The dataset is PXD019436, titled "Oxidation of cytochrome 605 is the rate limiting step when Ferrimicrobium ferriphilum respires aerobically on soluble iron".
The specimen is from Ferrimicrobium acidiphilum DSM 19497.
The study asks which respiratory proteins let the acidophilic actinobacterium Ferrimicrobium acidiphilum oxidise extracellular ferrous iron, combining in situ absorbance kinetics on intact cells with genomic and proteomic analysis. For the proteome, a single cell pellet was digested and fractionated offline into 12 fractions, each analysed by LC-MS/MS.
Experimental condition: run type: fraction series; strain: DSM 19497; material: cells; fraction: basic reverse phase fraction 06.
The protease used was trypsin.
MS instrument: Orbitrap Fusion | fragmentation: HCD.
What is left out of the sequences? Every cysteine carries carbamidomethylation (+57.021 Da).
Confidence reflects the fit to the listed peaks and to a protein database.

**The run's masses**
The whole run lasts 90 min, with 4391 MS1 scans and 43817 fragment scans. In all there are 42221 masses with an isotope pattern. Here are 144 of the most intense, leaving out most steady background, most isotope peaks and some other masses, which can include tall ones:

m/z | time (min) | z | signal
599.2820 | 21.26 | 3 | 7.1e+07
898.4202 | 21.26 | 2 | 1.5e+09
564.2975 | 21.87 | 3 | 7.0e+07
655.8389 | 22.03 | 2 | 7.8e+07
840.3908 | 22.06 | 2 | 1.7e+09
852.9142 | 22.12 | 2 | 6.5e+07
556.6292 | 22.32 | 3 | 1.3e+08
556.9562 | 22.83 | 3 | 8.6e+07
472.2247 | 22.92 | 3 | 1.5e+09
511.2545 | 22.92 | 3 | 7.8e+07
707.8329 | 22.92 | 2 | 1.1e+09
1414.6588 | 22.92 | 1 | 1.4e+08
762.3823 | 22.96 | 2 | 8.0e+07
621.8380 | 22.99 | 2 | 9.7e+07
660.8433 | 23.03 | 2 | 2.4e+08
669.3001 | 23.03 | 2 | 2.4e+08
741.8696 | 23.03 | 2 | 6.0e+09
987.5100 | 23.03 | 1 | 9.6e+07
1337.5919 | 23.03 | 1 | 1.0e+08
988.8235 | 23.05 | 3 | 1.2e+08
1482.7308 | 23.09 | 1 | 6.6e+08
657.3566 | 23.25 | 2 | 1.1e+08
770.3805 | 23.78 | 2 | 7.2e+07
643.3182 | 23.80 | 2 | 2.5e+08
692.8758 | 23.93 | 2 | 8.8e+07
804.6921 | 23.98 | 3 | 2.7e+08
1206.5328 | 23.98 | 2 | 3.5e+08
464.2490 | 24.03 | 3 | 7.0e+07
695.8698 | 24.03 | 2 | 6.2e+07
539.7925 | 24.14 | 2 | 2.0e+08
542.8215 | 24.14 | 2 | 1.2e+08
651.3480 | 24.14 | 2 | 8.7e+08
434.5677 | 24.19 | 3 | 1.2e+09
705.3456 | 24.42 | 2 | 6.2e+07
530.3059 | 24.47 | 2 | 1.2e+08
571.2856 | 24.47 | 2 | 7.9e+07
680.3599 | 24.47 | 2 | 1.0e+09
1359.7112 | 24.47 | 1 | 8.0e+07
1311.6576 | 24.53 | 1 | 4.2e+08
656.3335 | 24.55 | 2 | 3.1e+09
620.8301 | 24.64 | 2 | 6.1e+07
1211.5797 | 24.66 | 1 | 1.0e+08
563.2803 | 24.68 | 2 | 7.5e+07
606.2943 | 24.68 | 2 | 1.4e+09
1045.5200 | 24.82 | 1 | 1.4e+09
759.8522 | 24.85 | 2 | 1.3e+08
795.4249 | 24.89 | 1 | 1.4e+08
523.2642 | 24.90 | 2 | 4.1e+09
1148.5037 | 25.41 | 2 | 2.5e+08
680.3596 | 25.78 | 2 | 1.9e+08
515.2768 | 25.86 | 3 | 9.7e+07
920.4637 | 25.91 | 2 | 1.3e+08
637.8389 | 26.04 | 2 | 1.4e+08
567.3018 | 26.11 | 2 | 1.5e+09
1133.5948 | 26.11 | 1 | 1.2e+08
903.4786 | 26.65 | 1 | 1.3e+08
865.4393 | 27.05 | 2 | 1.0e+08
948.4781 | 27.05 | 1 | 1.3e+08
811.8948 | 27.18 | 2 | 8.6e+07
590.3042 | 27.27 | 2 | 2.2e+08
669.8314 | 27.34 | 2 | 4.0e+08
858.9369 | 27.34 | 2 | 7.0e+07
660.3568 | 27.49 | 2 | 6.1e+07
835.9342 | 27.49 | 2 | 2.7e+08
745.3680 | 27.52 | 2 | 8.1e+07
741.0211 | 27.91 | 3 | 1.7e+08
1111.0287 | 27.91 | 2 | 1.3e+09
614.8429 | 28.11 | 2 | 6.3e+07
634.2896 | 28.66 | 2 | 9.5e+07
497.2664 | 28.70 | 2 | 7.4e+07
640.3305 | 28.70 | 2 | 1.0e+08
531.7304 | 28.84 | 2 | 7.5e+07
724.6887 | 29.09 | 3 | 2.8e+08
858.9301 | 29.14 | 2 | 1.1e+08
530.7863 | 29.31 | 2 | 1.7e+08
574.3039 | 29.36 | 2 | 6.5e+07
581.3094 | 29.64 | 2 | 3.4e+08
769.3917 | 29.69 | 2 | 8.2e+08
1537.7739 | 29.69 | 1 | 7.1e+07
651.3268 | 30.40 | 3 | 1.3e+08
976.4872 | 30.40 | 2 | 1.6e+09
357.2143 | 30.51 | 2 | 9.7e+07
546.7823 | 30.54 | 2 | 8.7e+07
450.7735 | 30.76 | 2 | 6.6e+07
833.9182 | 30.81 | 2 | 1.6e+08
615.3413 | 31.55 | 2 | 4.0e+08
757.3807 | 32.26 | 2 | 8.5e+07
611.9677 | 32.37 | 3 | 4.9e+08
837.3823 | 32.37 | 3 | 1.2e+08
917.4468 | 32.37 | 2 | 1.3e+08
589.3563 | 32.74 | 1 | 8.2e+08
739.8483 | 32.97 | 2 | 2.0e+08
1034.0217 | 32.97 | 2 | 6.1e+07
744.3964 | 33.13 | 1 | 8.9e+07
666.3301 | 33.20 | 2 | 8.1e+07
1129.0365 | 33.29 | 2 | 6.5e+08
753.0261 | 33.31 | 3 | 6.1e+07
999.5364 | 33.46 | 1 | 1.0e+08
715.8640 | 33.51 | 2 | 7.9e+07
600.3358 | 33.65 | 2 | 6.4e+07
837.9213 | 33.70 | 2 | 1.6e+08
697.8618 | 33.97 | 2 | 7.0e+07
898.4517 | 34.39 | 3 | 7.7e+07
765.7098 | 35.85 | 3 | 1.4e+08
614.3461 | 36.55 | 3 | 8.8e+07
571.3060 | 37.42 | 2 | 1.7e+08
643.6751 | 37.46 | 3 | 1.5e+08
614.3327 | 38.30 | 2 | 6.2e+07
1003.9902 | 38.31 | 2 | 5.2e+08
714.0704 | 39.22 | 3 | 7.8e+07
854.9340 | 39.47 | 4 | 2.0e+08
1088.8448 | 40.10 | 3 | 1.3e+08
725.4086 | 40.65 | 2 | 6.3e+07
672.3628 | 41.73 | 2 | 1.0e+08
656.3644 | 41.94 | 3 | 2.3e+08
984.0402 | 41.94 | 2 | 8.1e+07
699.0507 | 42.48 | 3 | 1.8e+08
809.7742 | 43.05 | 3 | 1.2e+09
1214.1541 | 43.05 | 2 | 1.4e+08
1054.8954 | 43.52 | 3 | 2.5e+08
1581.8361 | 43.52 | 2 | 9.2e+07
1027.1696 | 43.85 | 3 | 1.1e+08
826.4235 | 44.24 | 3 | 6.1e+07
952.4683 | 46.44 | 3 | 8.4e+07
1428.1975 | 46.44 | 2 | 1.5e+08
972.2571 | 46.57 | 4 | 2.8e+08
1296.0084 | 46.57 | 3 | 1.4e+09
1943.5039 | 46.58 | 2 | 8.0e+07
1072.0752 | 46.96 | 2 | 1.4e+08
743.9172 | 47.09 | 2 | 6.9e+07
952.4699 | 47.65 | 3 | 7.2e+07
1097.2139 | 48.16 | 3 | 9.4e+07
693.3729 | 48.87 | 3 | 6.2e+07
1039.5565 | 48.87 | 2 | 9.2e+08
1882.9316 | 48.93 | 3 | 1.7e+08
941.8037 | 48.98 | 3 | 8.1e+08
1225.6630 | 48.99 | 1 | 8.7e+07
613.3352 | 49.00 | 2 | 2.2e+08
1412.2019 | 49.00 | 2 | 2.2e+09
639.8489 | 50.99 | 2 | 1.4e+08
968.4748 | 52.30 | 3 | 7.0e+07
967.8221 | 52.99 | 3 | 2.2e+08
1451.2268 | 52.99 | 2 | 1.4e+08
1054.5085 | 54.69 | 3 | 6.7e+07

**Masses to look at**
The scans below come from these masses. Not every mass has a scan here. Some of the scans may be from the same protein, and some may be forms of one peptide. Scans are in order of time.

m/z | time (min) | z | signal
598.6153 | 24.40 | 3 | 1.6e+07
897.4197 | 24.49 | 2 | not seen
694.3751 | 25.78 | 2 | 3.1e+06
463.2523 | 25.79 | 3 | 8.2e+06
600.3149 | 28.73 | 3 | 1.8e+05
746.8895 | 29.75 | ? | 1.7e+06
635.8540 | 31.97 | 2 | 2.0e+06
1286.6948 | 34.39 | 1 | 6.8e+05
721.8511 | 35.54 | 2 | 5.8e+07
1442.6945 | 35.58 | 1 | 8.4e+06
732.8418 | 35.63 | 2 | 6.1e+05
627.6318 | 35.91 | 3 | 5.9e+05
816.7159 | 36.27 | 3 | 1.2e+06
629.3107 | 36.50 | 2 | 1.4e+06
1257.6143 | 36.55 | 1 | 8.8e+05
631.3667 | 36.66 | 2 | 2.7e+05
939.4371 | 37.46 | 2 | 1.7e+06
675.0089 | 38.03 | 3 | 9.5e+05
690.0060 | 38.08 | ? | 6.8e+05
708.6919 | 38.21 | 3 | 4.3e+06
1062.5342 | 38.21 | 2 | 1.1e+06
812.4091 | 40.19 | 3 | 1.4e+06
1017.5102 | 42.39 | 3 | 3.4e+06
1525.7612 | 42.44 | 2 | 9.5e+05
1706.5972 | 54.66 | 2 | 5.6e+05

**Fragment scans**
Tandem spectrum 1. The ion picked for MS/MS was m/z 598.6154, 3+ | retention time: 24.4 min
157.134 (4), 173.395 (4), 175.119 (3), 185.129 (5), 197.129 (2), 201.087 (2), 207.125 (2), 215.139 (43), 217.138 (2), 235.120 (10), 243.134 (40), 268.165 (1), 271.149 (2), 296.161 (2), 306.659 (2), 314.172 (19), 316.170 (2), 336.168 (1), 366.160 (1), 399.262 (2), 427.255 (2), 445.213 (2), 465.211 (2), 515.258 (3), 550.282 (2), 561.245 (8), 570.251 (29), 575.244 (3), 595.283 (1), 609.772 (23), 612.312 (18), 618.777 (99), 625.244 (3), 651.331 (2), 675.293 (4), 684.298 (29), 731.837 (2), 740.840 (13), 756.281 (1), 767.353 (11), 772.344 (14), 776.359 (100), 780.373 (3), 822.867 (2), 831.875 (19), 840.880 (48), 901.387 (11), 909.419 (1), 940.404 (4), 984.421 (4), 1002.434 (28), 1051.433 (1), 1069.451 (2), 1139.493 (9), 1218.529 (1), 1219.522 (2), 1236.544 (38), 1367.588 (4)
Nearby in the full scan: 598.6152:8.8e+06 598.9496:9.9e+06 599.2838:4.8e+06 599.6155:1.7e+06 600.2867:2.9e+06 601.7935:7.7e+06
Best candidate: IEAIMPHTECPPNER, 0.99
Protein: Transcription termination/antitermination protein NusA (nusA, A0A0D8FWS4)
Peak labels: y1 at 175.119, y4 at 515.258, y5 at 612.312, y5++ at 306.659, y6 at 772.344, y7 at 901.387, y8 at 1002.434, y9 at 1139.493, y9++ at 570.251, y10 at 1236.544, y10++ at 618.777, y11 at 1367.588, y11++ at 684.298, y12++ at 740.840, y13++ at 776.359, y14++ at 840.880, b2 at 243.134, b3 at 314.172, b4 at 427.255, y5-NH3 at 595.283, y8-H2O at 984.421, y9-H2O++ at 561.245, y10-H2O at 1218.529, y10-NH3 at 1219.522, y10-H2O++ at 609.772, y11-H2O++ at 675.293, y12-H2O++ at 731.837, y13-H2O++ at 767.353, y14-H2O++ at 831.875, b3-H2O at 296.161, a2 at 215.139, a4 at 399.262, internal AI-CO at 157.134, internal AI at 185.129, internal EA at 201.087, internal PH-CO at 207.125, internal PH at 235.120, internal AIM at 316.170, internal PHT at 336.168, internal MPH at 366.160, internal EAIM at 445.213, internal PHTE at 465.211, internal PHTEC at 625.244

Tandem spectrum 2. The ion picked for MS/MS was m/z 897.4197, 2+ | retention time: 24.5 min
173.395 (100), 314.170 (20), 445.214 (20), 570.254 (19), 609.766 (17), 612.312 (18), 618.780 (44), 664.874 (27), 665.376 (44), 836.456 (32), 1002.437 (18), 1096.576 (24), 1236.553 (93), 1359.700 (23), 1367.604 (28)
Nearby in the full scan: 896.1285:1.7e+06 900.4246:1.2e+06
The same neutral mass as scan 1, in a different charge state and at about the same time. The peaks in common include that scan's b3, y5, y8, y9++, y10, y10++ and y11.
Best candidate: IEAIMPHTECPPNER, 0.90
Protein: Transcription termination/antitermination protein NusA (nusA, A0A0D8FWS4)
Peak labels: y5 at 612.312, y8 at 1002.437, y9++ at 570.254, y10 at 1236.553, y10++ at 618.780, y11 at 1367.604, b3 at 314.170, y10-H2O++ at 609.766, internal EAIM at 445.214

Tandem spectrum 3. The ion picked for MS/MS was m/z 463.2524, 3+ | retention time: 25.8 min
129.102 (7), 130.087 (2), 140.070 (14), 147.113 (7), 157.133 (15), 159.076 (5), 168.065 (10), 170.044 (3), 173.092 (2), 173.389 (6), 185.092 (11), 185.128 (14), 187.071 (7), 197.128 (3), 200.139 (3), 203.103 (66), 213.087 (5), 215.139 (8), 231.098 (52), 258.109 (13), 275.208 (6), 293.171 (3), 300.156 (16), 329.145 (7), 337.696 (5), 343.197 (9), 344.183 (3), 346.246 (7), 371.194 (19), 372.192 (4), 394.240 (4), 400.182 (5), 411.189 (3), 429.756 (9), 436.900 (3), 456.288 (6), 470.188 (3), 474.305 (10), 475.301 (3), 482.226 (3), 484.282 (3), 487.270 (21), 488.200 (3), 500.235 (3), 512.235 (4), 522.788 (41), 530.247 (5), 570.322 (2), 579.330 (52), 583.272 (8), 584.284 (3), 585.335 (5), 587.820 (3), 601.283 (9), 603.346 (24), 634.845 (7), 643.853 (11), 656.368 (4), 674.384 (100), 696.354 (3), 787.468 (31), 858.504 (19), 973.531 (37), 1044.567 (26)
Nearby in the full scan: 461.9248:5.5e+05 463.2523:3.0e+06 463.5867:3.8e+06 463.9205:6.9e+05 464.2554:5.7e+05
Best candidate: TEIADAIAEQAKK, 0.99
Protein: L-lysine--8-amino-7-oxononanoate transaminase (bioK2, A0A0D8FS89)
Peak labels: y1 at 147.113, y2 at 275.208, y3 at 346.246, y4 at 474.305, y5 at 603.346, y6 at 674.384, y6++ at 337.696, y7 at 787.468, y7++ at 394.240, y8 at 858.504, y8++ at 429.756, y9 at 973.531, y9++ at 487.270, y10 at 1044.567, y10++ at 522.788, y11++ at 579.330, y12++ at 643.853, b2 at 231.098, b3 at 344.183, b5 at 530.247, b6 at 601.283, y1-H2O at 129.102, y1-NH3 at 130.087, y5-H2O at 585.335, y5-H2O++ at 293.171, y6-H2O at 656.368, y11-H2O++ at 570.322, y12-H2O++ at 634.845, b2-H2O at 213.087, b5-H2O at 512.235, b6-H2O at 583.272, b7-H2O at 696.354, a2 at 203.103, internal IA-CO at 157.133, internal AD-CO at 159.076, internal IA at 185.128, internal AD at 187.071, internal AK at 200.139, internal EQ at 258.109, internal IAD at 300.156, internal AEQ at 329.145, internal IADA at 371.194, internal AEQA at 400.182

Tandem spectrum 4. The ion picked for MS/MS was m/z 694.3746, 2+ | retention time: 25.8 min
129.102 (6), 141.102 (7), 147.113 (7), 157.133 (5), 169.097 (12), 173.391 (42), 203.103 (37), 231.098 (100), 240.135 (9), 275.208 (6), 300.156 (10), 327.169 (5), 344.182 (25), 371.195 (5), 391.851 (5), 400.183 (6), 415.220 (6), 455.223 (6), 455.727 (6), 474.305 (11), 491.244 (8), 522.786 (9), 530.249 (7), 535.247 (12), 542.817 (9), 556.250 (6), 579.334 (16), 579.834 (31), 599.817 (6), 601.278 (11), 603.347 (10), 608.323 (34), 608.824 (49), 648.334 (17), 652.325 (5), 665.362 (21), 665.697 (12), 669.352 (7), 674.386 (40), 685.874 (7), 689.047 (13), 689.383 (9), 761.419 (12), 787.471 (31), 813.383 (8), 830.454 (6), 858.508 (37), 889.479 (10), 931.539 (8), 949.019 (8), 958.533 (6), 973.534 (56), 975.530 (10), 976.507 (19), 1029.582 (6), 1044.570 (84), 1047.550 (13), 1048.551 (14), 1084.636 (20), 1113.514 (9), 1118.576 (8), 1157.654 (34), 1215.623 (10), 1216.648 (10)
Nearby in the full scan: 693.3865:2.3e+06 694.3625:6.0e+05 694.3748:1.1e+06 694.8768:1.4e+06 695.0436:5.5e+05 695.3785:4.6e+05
Same neutral mass as scan 3, at another charge and at about the same time. The peaks in common include scan 3's y5, y6, y7, y8, y9, y10, y10++ and y11++.
Best candidate: TEIADAIAEQAKK, 0.99
Protein: L-lysine--8-amino-7-oxononanoate transaminase (bioK2, A0A0D8FS89)
Peak labels: y1 at 147.113, y2 at 275.208, y4 at 474.305, y5 at 603.347, y6 at 674.386, y7 at 787.471, y8 at 858.508, y9 at 973.534, y10 at 1044.570, y10++ at 522.786, y11 at 1157.654, y11++ at 579.334, b2 at 231.098, b3 at 344.182, b4 at 415.220, b5 at 530.249, b6 at 601.278, y1-H2O at 129.102, a2 at 203.103, internal IAD at 300.156, internal IADA at 371.195, internal AEQA at 400.183

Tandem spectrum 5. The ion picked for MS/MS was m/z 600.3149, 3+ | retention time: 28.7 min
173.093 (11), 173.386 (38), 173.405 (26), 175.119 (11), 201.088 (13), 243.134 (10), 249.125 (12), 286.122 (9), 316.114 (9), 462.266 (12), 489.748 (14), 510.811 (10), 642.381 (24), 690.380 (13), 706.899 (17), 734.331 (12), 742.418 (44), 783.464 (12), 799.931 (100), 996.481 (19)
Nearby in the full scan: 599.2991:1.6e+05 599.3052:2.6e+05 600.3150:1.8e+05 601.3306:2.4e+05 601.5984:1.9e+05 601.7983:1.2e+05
Best candidate: AEDAEGRPAVIEVSLSR, 0.99
Protein: DUF4268 domain-containing protein (FEAC_03630, A0A0D8FXP1)
Peak labels: y1 at 175.119, y4 at 462.266, y6 at 690.380, y12++ at 642.381, y13++ at 706.899, y14++ at 742.418, y15++ at 799.931, b2 at 201.088, b3 at 316.114, b10 at 996.481, a2 at 173.093, internal IE at 243.134

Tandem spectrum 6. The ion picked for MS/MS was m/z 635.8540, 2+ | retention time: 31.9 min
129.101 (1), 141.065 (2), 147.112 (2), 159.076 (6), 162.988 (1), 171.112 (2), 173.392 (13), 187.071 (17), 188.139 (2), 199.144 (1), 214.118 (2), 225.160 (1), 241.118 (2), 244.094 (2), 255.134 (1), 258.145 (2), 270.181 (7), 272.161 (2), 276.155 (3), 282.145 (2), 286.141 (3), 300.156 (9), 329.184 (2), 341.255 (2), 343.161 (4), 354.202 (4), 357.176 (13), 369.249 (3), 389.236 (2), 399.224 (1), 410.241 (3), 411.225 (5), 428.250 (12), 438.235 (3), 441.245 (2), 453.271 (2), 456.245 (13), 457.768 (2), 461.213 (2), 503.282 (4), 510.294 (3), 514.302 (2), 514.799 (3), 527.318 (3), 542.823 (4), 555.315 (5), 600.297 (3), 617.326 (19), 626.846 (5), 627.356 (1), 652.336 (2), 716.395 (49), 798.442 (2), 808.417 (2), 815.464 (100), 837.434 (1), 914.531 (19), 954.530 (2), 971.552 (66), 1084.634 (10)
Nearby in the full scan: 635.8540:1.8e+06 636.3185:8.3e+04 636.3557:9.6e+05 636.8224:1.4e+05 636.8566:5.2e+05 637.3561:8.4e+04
Best candidate: DGIAVVLADLER, 0.55; else DGIAVLVADLER, 0.15
Peak labels, assuming the first: y6 at 716.395, y7 at 815.464, y8 at 914.531, y8++ at 457.768, b3 at 286.141, b4 at 357.176, b5 at 456.245, b6 at 555.315, y7-NH3 at 798.442, b5-H2O at 438.235, a3 at 258.145, a4 at 329.184, a5 at 428.250, a6 at 527.318, precursor-H2O++ at 626.846, internal AD-CO at 159.076, internal GI at 171.112, internal AD at 187.071, internal VV at 199.144, internal AVV at 270.181, internal LAD at 300.156, internal VLAD at 399.224

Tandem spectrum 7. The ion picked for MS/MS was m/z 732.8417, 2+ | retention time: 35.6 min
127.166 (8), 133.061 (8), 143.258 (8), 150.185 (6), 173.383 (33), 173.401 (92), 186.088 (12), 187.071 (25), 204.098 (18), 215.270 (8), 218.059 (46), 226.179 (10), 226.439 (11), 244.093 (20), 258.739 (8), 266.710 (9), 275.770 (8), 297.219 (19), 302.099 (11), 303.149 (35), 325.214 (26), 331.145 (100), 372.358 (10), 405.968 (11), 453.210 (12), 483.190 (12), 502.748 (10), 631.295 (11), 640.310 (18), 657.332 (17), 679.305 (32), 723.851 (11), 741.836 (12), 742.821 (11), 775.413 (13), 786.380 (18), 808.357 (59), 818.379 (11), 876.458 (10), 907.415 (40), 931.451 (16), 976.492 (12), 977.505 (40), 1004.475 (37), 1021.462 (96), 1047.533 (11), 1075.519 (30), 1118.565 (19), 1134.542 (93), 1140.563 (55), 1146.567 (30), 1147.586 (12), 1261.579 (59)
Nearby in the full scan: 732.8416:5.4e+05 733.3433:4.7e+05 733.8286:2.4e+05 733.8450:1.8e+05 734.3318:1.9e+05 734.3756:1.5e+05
Best candidate: unassigned

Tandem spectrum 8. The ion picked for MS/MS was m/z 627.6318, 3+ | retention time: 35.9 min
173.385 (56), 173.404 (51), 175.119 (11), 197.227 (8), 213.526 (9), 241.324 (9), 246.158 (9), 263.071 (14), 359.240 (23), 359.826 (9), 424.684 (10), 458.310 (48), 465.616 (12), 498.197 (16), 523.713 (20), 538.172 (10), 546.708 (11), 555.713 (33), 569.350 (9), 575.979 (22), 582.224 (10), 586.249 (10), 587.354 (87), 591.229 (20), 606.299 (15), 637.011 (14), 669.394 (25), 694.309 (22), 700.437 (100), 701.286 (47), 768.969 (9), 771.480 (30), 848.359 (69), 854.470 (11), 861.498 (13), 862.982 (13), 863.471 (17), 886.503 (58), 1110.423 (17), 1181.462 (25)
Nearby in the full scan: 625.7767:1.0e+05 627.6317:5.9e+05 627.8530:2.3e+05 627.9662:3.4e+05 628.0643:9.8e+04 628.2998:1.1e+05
Best candidate: ARDNQ[+0.9840]DFM[+15.9949]DALEVIAR, 0.50; else ARDN[+0.9840]QDFM[+15.9949]DALEVIAR, 0.45
Protein: Transcription termination/antitermination protein NusA (nusA, A0A0D8FWS4)
Peak labels, assuming the first: y1 at 175.119, y2 at 246.158, y3 at 359.240, y4 at 458.310, y5 at 587.354, y6 at 700.437, y7 at 771.480, y8 at 886.503, b5 at 586.249, b6 at 701.286, b7 at 848.359, b7++ at 424.684, b8++ at 498.197, b9 at 1110.423, b9++ at 555.713, b10 at 1181.462, b10++ at 591.229, y5-H2O at 569.350, b9-H2O++ at 546.708, b10-H2O++ at 582.224, precursor-CH4SO+++ at 606.299, internal M[+15.9949]D at 263.071

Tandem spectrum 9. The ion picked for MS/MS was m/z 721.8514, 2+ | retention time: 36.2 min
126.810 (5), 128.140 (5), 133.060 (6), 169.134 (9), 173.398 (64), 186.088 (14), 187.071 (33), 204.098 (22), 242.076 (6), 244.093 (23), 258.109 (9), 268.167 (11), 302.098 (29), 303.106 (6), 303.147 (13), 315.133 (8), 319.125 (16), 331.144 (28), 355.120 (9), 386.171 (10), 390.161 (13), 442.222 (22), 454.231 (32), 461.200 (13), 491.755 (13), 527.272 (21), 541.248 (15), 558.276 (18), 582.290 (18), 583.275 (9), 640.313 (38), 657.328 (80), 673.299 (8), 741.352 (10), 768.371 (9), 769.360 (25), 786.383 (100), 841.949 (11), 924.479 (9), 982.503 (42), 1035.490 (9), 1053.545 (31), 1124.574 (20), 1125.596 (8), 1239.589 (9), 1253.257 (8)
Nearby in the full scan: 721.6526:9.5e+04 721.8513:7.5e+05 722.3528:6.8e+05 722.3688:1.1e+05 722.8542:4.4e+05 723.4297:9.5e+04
Best candidate: CGILNVEPVAADQG, 0.99
Protein: DUF4232 domain-containing protein (FEAC_03240, A0A0D8FYV9)
Peak labels: y2 at 204.098, y3 at 319.125, y4 at 390.161, y5 at 461.200, b3 at 331.144, b5 at 558.276, b6 at 657.328, b7 at 786.383, b9 at 982.503, b10 at 1053.545, b11 at 1124.574, b12 at 1239.589, y2-H2O at 186.088, y2-NH3 at 187.071, y3-NH3 at 302.098, b5-NH3 at 541.248, b6-NH3 at 640.313, b7-H2O at 768.371, b7-NH3 at 769.360, a3 at 303.147, internal DQ at 244.093, internal AAD at 258.109, internal PVA at 268.167, internal PVAAD at 454.231, internal PVAADQ at 582.290

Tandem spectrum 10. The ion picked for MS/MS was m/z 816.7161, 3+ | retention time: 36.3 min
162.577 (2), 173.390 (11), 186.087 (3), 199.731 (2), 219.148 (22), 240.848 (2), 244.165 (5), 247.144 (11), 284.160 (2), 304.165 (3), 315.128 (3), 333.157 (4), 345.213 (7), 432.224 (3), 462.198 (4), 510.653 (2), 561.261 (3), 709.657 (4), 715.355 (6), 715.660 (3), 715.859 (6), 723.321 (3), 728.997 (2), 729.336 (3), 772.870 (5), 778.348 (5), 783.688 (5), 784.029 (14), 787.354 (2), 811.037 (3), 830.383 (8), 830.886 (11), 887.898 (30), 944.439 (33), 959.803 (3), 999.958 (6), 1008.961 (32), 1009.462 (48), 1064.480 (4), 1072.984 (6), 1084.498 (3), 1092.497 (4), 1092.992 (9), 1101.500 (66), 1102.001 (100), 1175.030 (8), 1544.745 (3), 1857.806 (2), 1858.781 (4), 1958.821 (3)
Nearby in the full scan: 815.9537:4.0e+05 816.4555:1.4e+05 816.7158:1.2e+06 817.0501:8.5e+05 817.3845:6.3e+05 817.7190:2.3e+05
Best candidate: VFGQELDDDGNVVREWEDTPK, 0.99
Protein: Transcription termination/antitermination protein NusA (nusA, A0A0D8FWS4)
Peak labels: y2 at 244.165, y3 at 345.213, y12++ at 715.355, y14++ at 830.383, y15++ at 887.898, y16++ at 944.439, y17++ at 1008.961, y18++ at 1072.984, y18+++ at 715.660, y19++ at 1101.500, y20++ at 1175.030, y20+++ at 783.688, b2 at 247.144, b3 at 304.165, b4 at 432.224, b5 at 561.261, b14 at 1544.745, b14++ at 772.870, y17-H2O++ at 999.958, y18-NH3++ at 1064.480, y19-H2O++ at 1092.497, y19-NH3++ at 1092.992, a2 at 219.148, precursor-NH3+++ at 811.037, internal GQ at 186.087, internal GQE at 315.128, internal FGQ at 333.157, internal FGQE at 462.198, y12++ isotope at 715.859, y20+++ isotope at 784.029, y14++ isotope at 830.886, y17++ isotope at 1009.462, y19++ isotope at 1102.001

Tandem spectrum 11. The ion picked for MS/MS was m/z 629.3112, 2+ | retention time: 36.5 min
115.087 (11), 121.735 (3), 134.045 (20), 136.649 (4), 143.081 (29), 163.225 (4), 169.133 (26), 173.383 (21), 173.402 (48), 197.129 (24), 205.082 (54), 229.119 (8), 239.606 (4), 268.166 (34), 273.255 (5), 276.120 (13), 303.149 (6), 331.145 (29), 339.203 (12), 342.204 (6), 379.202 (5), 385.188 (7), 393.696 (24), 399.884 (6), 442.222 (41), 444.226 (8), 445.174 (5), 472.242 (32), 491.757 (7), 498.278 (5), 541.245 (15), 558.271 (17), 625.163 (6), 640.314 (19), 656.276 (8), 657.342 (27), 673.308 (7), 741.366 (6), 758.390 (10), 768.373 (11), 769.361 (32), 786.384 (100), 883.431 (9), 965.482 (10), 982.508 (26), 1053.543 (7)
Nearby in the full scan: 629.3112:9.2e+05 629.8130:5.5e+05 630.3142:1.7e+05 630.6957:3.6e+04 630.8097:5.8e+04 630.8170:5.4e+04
Relative to scan 9, this peptide measures about 185.08 Da lighter. Recurring here: that scan's b3, b5, b6, b7, b9 and b10. Shifted by that mass: that scan's y3 to 134.045 (y1 here), y4 to 205.082 (y2 here), y5 to 276.120 (y3 here).
Best candidate: CGILNVEPVAAD, 0.99
Protein: DUF4232 domain-containing protein (FEAC_03240, A0A0D8FYV9)
Peak labels: y1 at 134.045, y2 at 205.082, y3 at 276.120, y5 at 472.242, b3 at 331.145, b4 at 444.226, b5 at 558.271, b6 at 657.342, b7 at 786.384, b8 at 883.431, b9 at 982.508, b10 at 1053.543, b5-NH3 at 541.245, b6-NH3 at 640.314, b7-H2O at 768.373, b7-NH3 at 769.361, b9-NH3 at 965.482, a3 at 303.149, a7 at 758.390, internal AA-CO at 115.087, internal AA at 143.081, internal PV-CO at 169.133, internal PV at 197.129, internal VE at 229.119, internal PVA at 268.166, internal PVAA at 339.203

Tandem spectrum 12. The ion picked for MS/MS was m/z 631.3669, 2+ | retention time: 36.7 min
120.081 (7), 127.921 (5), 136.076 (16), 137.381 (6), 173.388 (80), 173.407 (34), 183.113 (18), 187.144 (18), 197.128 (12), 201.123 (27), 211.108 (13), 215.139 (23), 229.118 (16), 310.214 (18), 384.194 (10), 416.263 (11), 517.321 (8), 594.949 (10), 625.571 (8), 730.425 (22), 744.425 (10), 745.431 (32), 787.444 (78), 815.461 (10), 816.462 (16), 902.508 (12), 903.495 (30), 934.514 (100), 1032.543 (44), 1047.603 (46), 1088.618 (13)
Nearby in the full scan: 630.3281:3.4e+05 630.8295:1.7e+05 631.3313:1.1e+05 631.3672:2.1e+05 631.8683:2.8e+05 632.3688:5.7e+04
Best candidate: ITIFGSQVLAGR, 0.90
Protein: H(+)/Cl(-) exchange transporter ClcA (clcA, A0A0D8FWP2)
Peak labels: y4 at 416.263, y7 at 730.425, y8 at 787.444, y9 at 934.514, y10 at 1047.603, b2 at 215.139, b2-H2O at 197.128, b3-H2O at 310.214, a2 at 187.144, immonium F at 120.081

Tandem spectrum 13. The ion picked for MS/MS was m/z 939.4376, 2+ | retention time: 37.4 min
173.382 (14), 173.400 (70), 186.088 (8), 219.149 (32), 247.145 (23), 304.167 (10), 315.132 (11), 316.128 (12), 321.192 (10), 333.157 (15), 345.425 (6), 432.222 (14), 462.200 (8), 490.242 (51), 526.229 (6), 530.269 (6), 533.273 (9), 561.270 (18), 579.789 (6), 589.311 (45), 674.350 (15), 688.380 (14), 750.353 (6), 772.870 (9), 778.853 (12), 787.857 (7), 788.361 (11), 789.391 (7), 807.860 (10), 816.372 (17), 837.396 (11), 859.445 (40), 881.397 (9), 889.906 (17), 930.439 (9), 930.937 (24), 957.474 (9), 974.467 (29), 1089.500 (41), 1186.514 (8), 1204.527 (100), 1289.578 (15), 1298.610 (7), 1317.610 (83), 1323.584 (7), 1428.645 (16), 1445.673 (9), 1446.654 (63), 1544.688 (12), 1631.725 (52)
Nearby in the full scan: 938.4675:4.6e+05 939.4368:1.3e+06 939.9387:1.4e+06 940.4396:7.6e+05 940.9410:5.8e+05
Against scan 10, the neutral mass is about 570.27 Da lighter. Shared peaks include that scan's b2, b3, b4, b5 and b14++. Shifted by that mass, divided by the ion's charge: that scan's y18++ to 787.857 (y13++ here), y19++ to 816.372 (y14++ here), y20++ to 889.906 (y15++ here).
Best candidate: VFGQELDDDGNVVREW, 0.99
Protein: Transcription termination/antitermination protein NusA (nusA, A0A0D8FWS4)
Peak labels: y3 at 490.242, y4 at 589.311, y5 at 688.380, y7 at 859.445, y8 at 974.467, y9 at 1089.500, y10 at 1204.527, y11 at 1317.610, y12 at 1446.654, y13++ at 787.857, y14 at 1631.725, y14++ at 816.372, y15++ at 889.906, b2 at 247.145, b3 at 304.167, b4 at 432.222, b5 at 561.270, b6 at 674.350, b7 at 789.391, b12 at 1289.578, b14++ at 772.870, b15++ at 837.396, y2-H2O at 316.128, y10-H2O at 1186.514, y12-H2O at 1428.645, y13-H2O++ at 778.853, y14-NH3++ at 807.860, y15-NH3++ at 881.397, a2 at 219.149, a5 at 533.273, precursor-H2O++ at 930.439, precursor-NH3++ at 930.937, internal GQ at 186.088, internal GQE at 315.132, internal FGQ at 333.157, internal FGQE at 462.200, y13++ isotope at 788.361

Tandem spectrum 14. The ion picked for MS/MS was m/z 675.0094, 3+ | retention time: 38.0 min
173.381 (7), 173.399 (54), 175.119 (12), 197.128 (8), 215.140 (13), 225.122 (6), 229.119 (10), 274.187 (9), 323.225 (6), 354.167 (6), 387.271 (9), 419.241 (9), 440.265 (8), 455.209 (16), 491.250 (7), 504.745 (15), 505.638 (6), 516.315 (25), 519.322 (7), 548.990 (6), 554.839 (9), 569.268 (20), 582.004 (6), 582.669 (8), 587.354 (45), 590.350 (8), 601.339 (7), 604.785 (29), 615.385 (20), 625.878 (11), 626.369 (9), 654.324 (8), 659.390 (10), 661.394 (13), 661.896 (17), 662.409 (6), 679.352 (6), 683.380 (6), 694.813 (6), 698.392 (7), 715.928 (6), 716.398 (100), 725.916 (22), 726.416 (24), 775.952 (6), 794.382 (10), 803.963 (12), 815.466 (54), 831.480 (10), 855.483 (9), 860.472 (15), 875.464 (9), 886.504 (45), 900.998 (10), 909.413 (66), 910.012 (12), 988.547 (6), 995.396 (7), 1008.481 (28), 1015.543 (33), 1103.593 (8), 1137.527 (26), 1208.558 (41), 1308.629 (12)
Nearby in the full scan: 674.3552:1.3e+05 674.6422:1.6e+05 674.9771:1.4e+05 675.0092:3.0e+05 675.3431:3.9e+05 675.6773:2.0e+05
Best candidate: YRVPYDDVEAVEAEIVR, 0.99
Protein: L-lysine--8-amino-7-oxononanoate transaminase (bioK2, A0A0D8FS89)
Peak labels: y1 at 175.119, y2 at 274.187, y3 at 387.271, y4 at 516.315, y5 at 587.354, y6 at 716.398, y7 at 815.466, y8 at 886.504, y9 at 1015.543, b3 at 419.241, b5 at 679.352, b6 at 794.382, b7 at 909.413, b7++ at 455.209, b8 at 1008.481, b8++ at 504.745, b9 at 1137.527, b9++ at 569.268, b10 at 1208.558, b10++ at 604.785, b11++ at 654.324, y6-H2O at 698.392, internal VP at 197.128, internal VE at 229.119

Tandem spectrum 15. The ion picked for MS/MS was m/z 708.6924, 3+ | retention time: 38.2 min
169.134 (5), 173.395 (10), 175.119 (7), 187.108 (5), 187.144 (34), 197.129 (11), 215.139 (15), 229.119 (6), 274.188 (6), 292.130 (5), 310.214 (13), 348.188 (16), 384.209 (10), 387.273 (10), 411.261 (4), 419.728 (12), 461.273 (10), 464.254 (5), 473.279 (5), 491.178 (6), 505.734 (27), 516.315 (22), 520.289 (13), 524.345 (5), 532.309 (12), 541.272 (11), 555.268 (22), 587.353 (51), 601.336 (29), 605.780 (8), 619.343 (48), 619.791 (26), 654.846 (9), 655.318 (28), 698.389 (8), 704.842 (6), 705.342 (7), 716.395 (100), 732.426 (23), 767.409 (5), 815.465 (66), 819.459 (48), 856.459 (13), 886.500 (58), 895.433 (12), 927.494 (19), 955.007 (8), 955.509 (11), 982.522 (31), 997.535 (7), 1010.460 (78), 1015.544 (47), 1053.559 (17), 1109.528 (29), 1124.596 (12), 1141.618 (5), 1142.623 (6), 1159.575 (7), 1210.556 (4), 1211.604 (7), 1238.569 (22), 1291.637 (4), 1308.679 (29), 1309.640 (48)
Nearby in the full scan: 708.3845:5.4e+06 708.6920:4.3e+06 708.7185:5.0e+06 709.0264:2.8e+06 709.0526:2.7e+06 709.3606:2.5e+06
Relative to scan 14, this peptide measures about 101.05 Da heavier. Recurring here: that scan's y2, y3, y4, y5, y6, y7, y8 and y9. Shifted by that mass, divided by the ion's charge: that scan's b3 to 520.289 (b4 here), b6 to 895.433 (b7 here), b7 to 1010.460 (b8 here), b7++ to 505.734 (b8++ here), b8 to 1109.528 (b9 here).
Best candidate: TYRVPYDDVEAVEAEIVR, 0.99
Protein: L-lysine--8-amino-7-oxononanoate transaminase (bioK2, A0A0D8FS89)
Peak labels: y1 at 175.119, y2 at 274.188, y3 at 387.273, y4 at 516.315, y5 at 587.353, y6 at 716.395, y7 at 815.465, y8 at 886.500, y9 at 1015.544, b4 at 520.289, b7 at 895.433, b8 at 1010.460, b8++ at 505.734, b9 at 1109.528, b9++ at 555.268, b10 at 1238.569, b10++ at 619.791, b12++ at 704.842, y6-H2O at 698.389, y9-H2O at 997.535, internal VP-CO at 169.134, internal VP at 197.129, internal VE at 229.119, internal PYDD at 491.178, b12++ isotope at 705.342

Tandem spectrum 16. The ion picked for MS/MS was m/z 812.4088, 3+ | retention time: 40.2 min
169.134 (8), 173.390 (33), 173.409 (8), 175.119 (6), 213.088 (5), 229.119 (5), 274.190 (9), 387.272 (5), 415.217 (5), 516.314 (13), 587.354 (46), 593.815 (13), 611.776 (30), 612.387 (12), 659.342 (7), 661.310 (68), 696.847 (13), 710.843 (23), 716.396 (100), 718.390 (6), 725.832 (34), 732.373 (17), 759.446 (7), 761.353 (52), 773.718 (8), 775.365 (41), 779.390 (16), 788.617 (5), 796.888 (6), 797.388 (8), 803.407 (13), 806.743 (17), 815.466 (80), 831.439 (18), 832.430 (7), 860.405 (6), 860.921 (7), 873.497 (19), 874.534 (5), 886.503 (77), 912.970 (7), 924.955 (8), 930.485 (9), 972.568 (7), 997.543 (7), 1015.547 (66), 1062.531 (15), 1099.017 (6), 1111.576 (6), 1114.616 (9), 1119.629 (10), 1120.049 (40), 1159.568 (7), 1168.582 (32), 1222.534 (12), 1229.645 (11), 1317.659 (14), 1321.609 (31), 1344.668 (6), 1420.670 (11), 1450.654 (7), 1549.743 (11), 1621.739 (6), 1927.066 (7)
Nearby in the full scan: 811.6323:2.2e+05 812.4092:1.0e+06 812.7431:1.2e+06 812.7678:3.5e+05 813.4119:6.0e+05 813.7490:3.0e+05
Compared with scan 15, this peptide measures about 311.15 Da heavier. The peaks in common include scan 15's y2, y3, y4, y5, y6, y7, y8 and y9. Moved by the same mass, divided by the ion's charge: scan 15's b4 to 831.439 (b7 here), b8 to 1321.609 (b11 here), b8++ to 661.310 (b11++ here), b9 to 1420.670 (b12 here), b9++ to 710.843 (b12++ here).
Best candidate: VPDTYRVPYDDVEAVEAEIVR, 0.99
Protein: L-lysine--8-amino-7-oxononanoate transaminase (bioK2, A0A0D8FS89)
Peak labels: y1 at 175.119, y2 at 274.190, y3 at 387.272, y4 at 516.314, y5 at 587.354, y6 at 716.396, y7 at 815.466, y8 at 886.503, y9 at 1015.547, y10 at 1114.616, y11 at 1229.645, y12 at 1344.668, y16++ at 930.485, y18++ at 1062.531, y19++ at 1120.049, y20++ at 1168.582, y20+++ at 779.390, b6 at 732.373, b7 at 831.439, b11 at 1321.609, b11++ at 661.310, b12 at 1420.670, b12++ at 710.843, b13++ at 775.365, y9-H2O at 997.543, y20-H2O++ at 1159.568, a2 at 169.134, precursor-NH3+++ at 806.743, internal PD at 213.088, internal VE at 229.119

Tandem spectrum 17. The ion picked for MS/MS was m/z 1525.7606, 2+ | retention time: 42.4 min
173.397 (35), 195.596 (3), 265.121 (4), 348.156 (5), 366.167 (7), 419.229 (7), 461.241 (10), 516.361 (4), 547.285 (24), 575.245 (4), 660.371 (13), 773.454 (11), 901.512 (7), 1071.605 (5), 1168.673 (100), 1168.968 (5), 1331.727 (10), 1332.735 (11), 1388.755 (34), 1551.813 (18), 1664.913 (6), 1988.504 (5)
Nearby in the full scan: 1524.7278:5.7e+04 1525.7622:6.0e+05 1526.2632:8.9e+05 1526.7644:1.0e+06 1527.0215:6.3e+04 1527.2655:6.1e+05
Best candidate: TYTLVNTGSTSCTLYGYPGLQLLGASGQK, 0.90
Protein: DUF4232 domain-containing protein (FEAC_03240, A0A0D8FYV9)
Peak labels: y4 at 419.229, y6 at 547.285, y7 at 660.371, y8 at 773.454, y9 at 901.512, y11 at 1071.605, y12 at 1168.673, y13 at 1331.727, y14 at 1388.755, y15 at 1551.813, y16 at 1664.913, b2 at 265.121, b3 at 366.167, b3-H2O at 348.156, b4-H2O at 461.241, y13 isotope at 1332.735

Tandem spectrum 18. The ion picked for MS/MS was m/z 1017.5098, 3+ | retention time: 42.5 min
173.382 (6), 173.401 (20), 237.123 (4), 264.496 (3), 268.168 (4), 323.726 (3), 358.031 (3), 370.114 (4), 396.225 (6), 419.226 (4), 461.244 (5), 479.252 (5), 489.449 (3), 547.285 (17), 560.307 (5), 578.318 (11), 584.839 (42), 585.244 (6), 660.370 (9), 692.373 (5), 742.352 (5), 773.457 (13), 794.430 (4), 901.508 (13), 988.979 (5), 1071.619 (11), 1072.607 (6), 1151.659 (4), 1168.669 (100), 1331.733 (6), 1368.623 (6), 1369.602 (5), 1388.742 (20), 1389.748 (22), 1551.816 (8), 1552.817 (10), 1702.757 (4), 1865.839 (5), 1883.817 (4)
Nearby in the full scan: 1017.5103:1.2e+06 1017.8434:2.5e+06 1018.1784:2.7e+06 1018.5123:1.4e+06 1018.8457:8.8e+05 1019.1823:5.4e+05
Same neutral mass as scan 17, in a different charge state and at about the same time. The peaks in common include scan 17's y7, y8, y9, y11, y12, y13, y14 and y15.
Best candidate: TYTLVNTGSTSCTLYGYPGLQLLGASGQK, 0.90
Protein: DUF4232 domain-containing protein (FEAC_03240, A0A0D8FYV9)
Peak labels: y4 at 419.226, y6 at 547.285, y7 at 660.370, y8 at 773.457, y9 at 901.508, y11 at 1071.619, y12 at 1168.669, y12++ at 584.839, y13 at 1331.733, y14 at 1388.742, y15 at 1551.816, b4 at 479.252, b5 at 578.318, y12-NH3 at 1151.659, b4-H2O at 461.244, b5-H2O at 560.307, b13-H2O at 1368.623, b13-NH3 at 1369.602, b16-NH3 at 1702.757, b17-NH3 at 1865.839, a2 at 237.123, internal PGL at 268.168, internal PGLQ at 396.225, y14 isotope at 1389.748, y15 isotope at 1552.817

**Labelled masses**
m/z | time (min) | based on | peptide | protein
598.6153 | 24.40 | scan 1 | IEAIMPHTECPPNER | nusA
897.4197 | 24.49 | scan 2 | IEAIMPHTECPPNER | nusA
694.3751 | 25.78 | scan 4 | TEIADAIAEQAKK | bioK2
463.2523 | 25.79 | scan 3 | TEIADAIAEQAKK | bioK2
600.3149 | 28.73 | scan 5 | AEDAEGRPAVIEVSLSR | DUF4268 domain-containing protein (A0A0D8FXP1)
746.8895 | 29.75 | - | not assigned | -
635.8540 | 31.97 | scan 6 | DGIAVVLADLER (uncertain) | -
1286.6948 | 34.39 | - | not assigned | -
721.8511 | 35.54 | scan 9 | CGILNVEPVAADQG | DUF4232 domain-containing protein (A0A0D8FYV9)
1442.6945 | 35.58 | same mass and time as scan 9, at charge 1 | CGILNVEPVAADQG | DUF4232 domain-containing protein (A0A0D8FYV9)
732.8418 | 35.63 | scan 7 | not assigned | -
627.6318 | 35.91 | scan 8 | ARDNQ[+0.9840]DFM[+15.9949]DALEVIAR (site uncertain) | nusA
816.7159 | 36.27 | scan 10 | VFGQELDDDGNVVREWEDTPK | nusA
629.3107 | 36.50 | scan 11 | CGILNVEPVAAD | DUF4232 domain-containing protein (A0A0D8FYV9)
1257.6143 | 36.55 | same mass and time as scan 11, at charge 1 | CGILNVEPVAAD | DUF4232 domain-containing protein (A0A0D8FYV9)
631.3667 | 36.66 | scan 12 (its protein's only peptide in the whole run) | ITIFGSQVLAGR | clcA (rests on one peptide)
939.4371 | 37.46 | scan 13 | VFGQELDDDGNVVREW | nusA
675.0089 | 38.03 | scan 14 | YRVPYDDVEAVEAEIVR | bioK2
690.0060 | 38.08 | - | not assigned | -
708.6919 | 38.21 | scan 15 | TYRVPYDDVEAVEAEIVR | bioK2
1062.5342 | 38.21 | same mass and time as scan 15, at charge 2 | TYRVPYDDVEAVEAEIVR | bioK2
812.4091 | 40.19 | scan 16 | VPDTYRVPYDDVEAVEAEIVR | bioK2
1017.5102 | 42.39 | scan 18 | TYTLVNTGSTSCTLYGYPGLQLLGASGQK | DUF4232 domain-containing protein (A0A0D8FYV9)
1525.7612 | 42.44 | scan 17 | TYTLVNTGSTSCTLYGYPGLQLLGASGQK | DUF4232 domain-containing protein (A0A0D8FYV9)
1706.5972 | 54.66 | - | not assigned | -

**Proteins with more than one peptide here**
- Scans 1, 2, 8, 10 and 13: 4 peptides of Transcription termination/antitermination protein NusA (nusA, A0A0D8FWS4). These scans cover residues 2-17, 61-81 and 138-152 of its 387 residues.
- Scans 3, 4, 14, 15 and 16: 4 peptides of L-lysine--8-amino-7-oxononanoate transaminase (bioK2, A0A0D8FS89). These scans cover residues 54-66 and 162-182 of its 419 residues.
- Scans 9, 11, 17 and 18: 3 peptides of DUF4232 domain-containing protein (FEAC_03240, A0A0D8FYV9). These scans cover residues 93-121 and 199-212 of its 212 residues.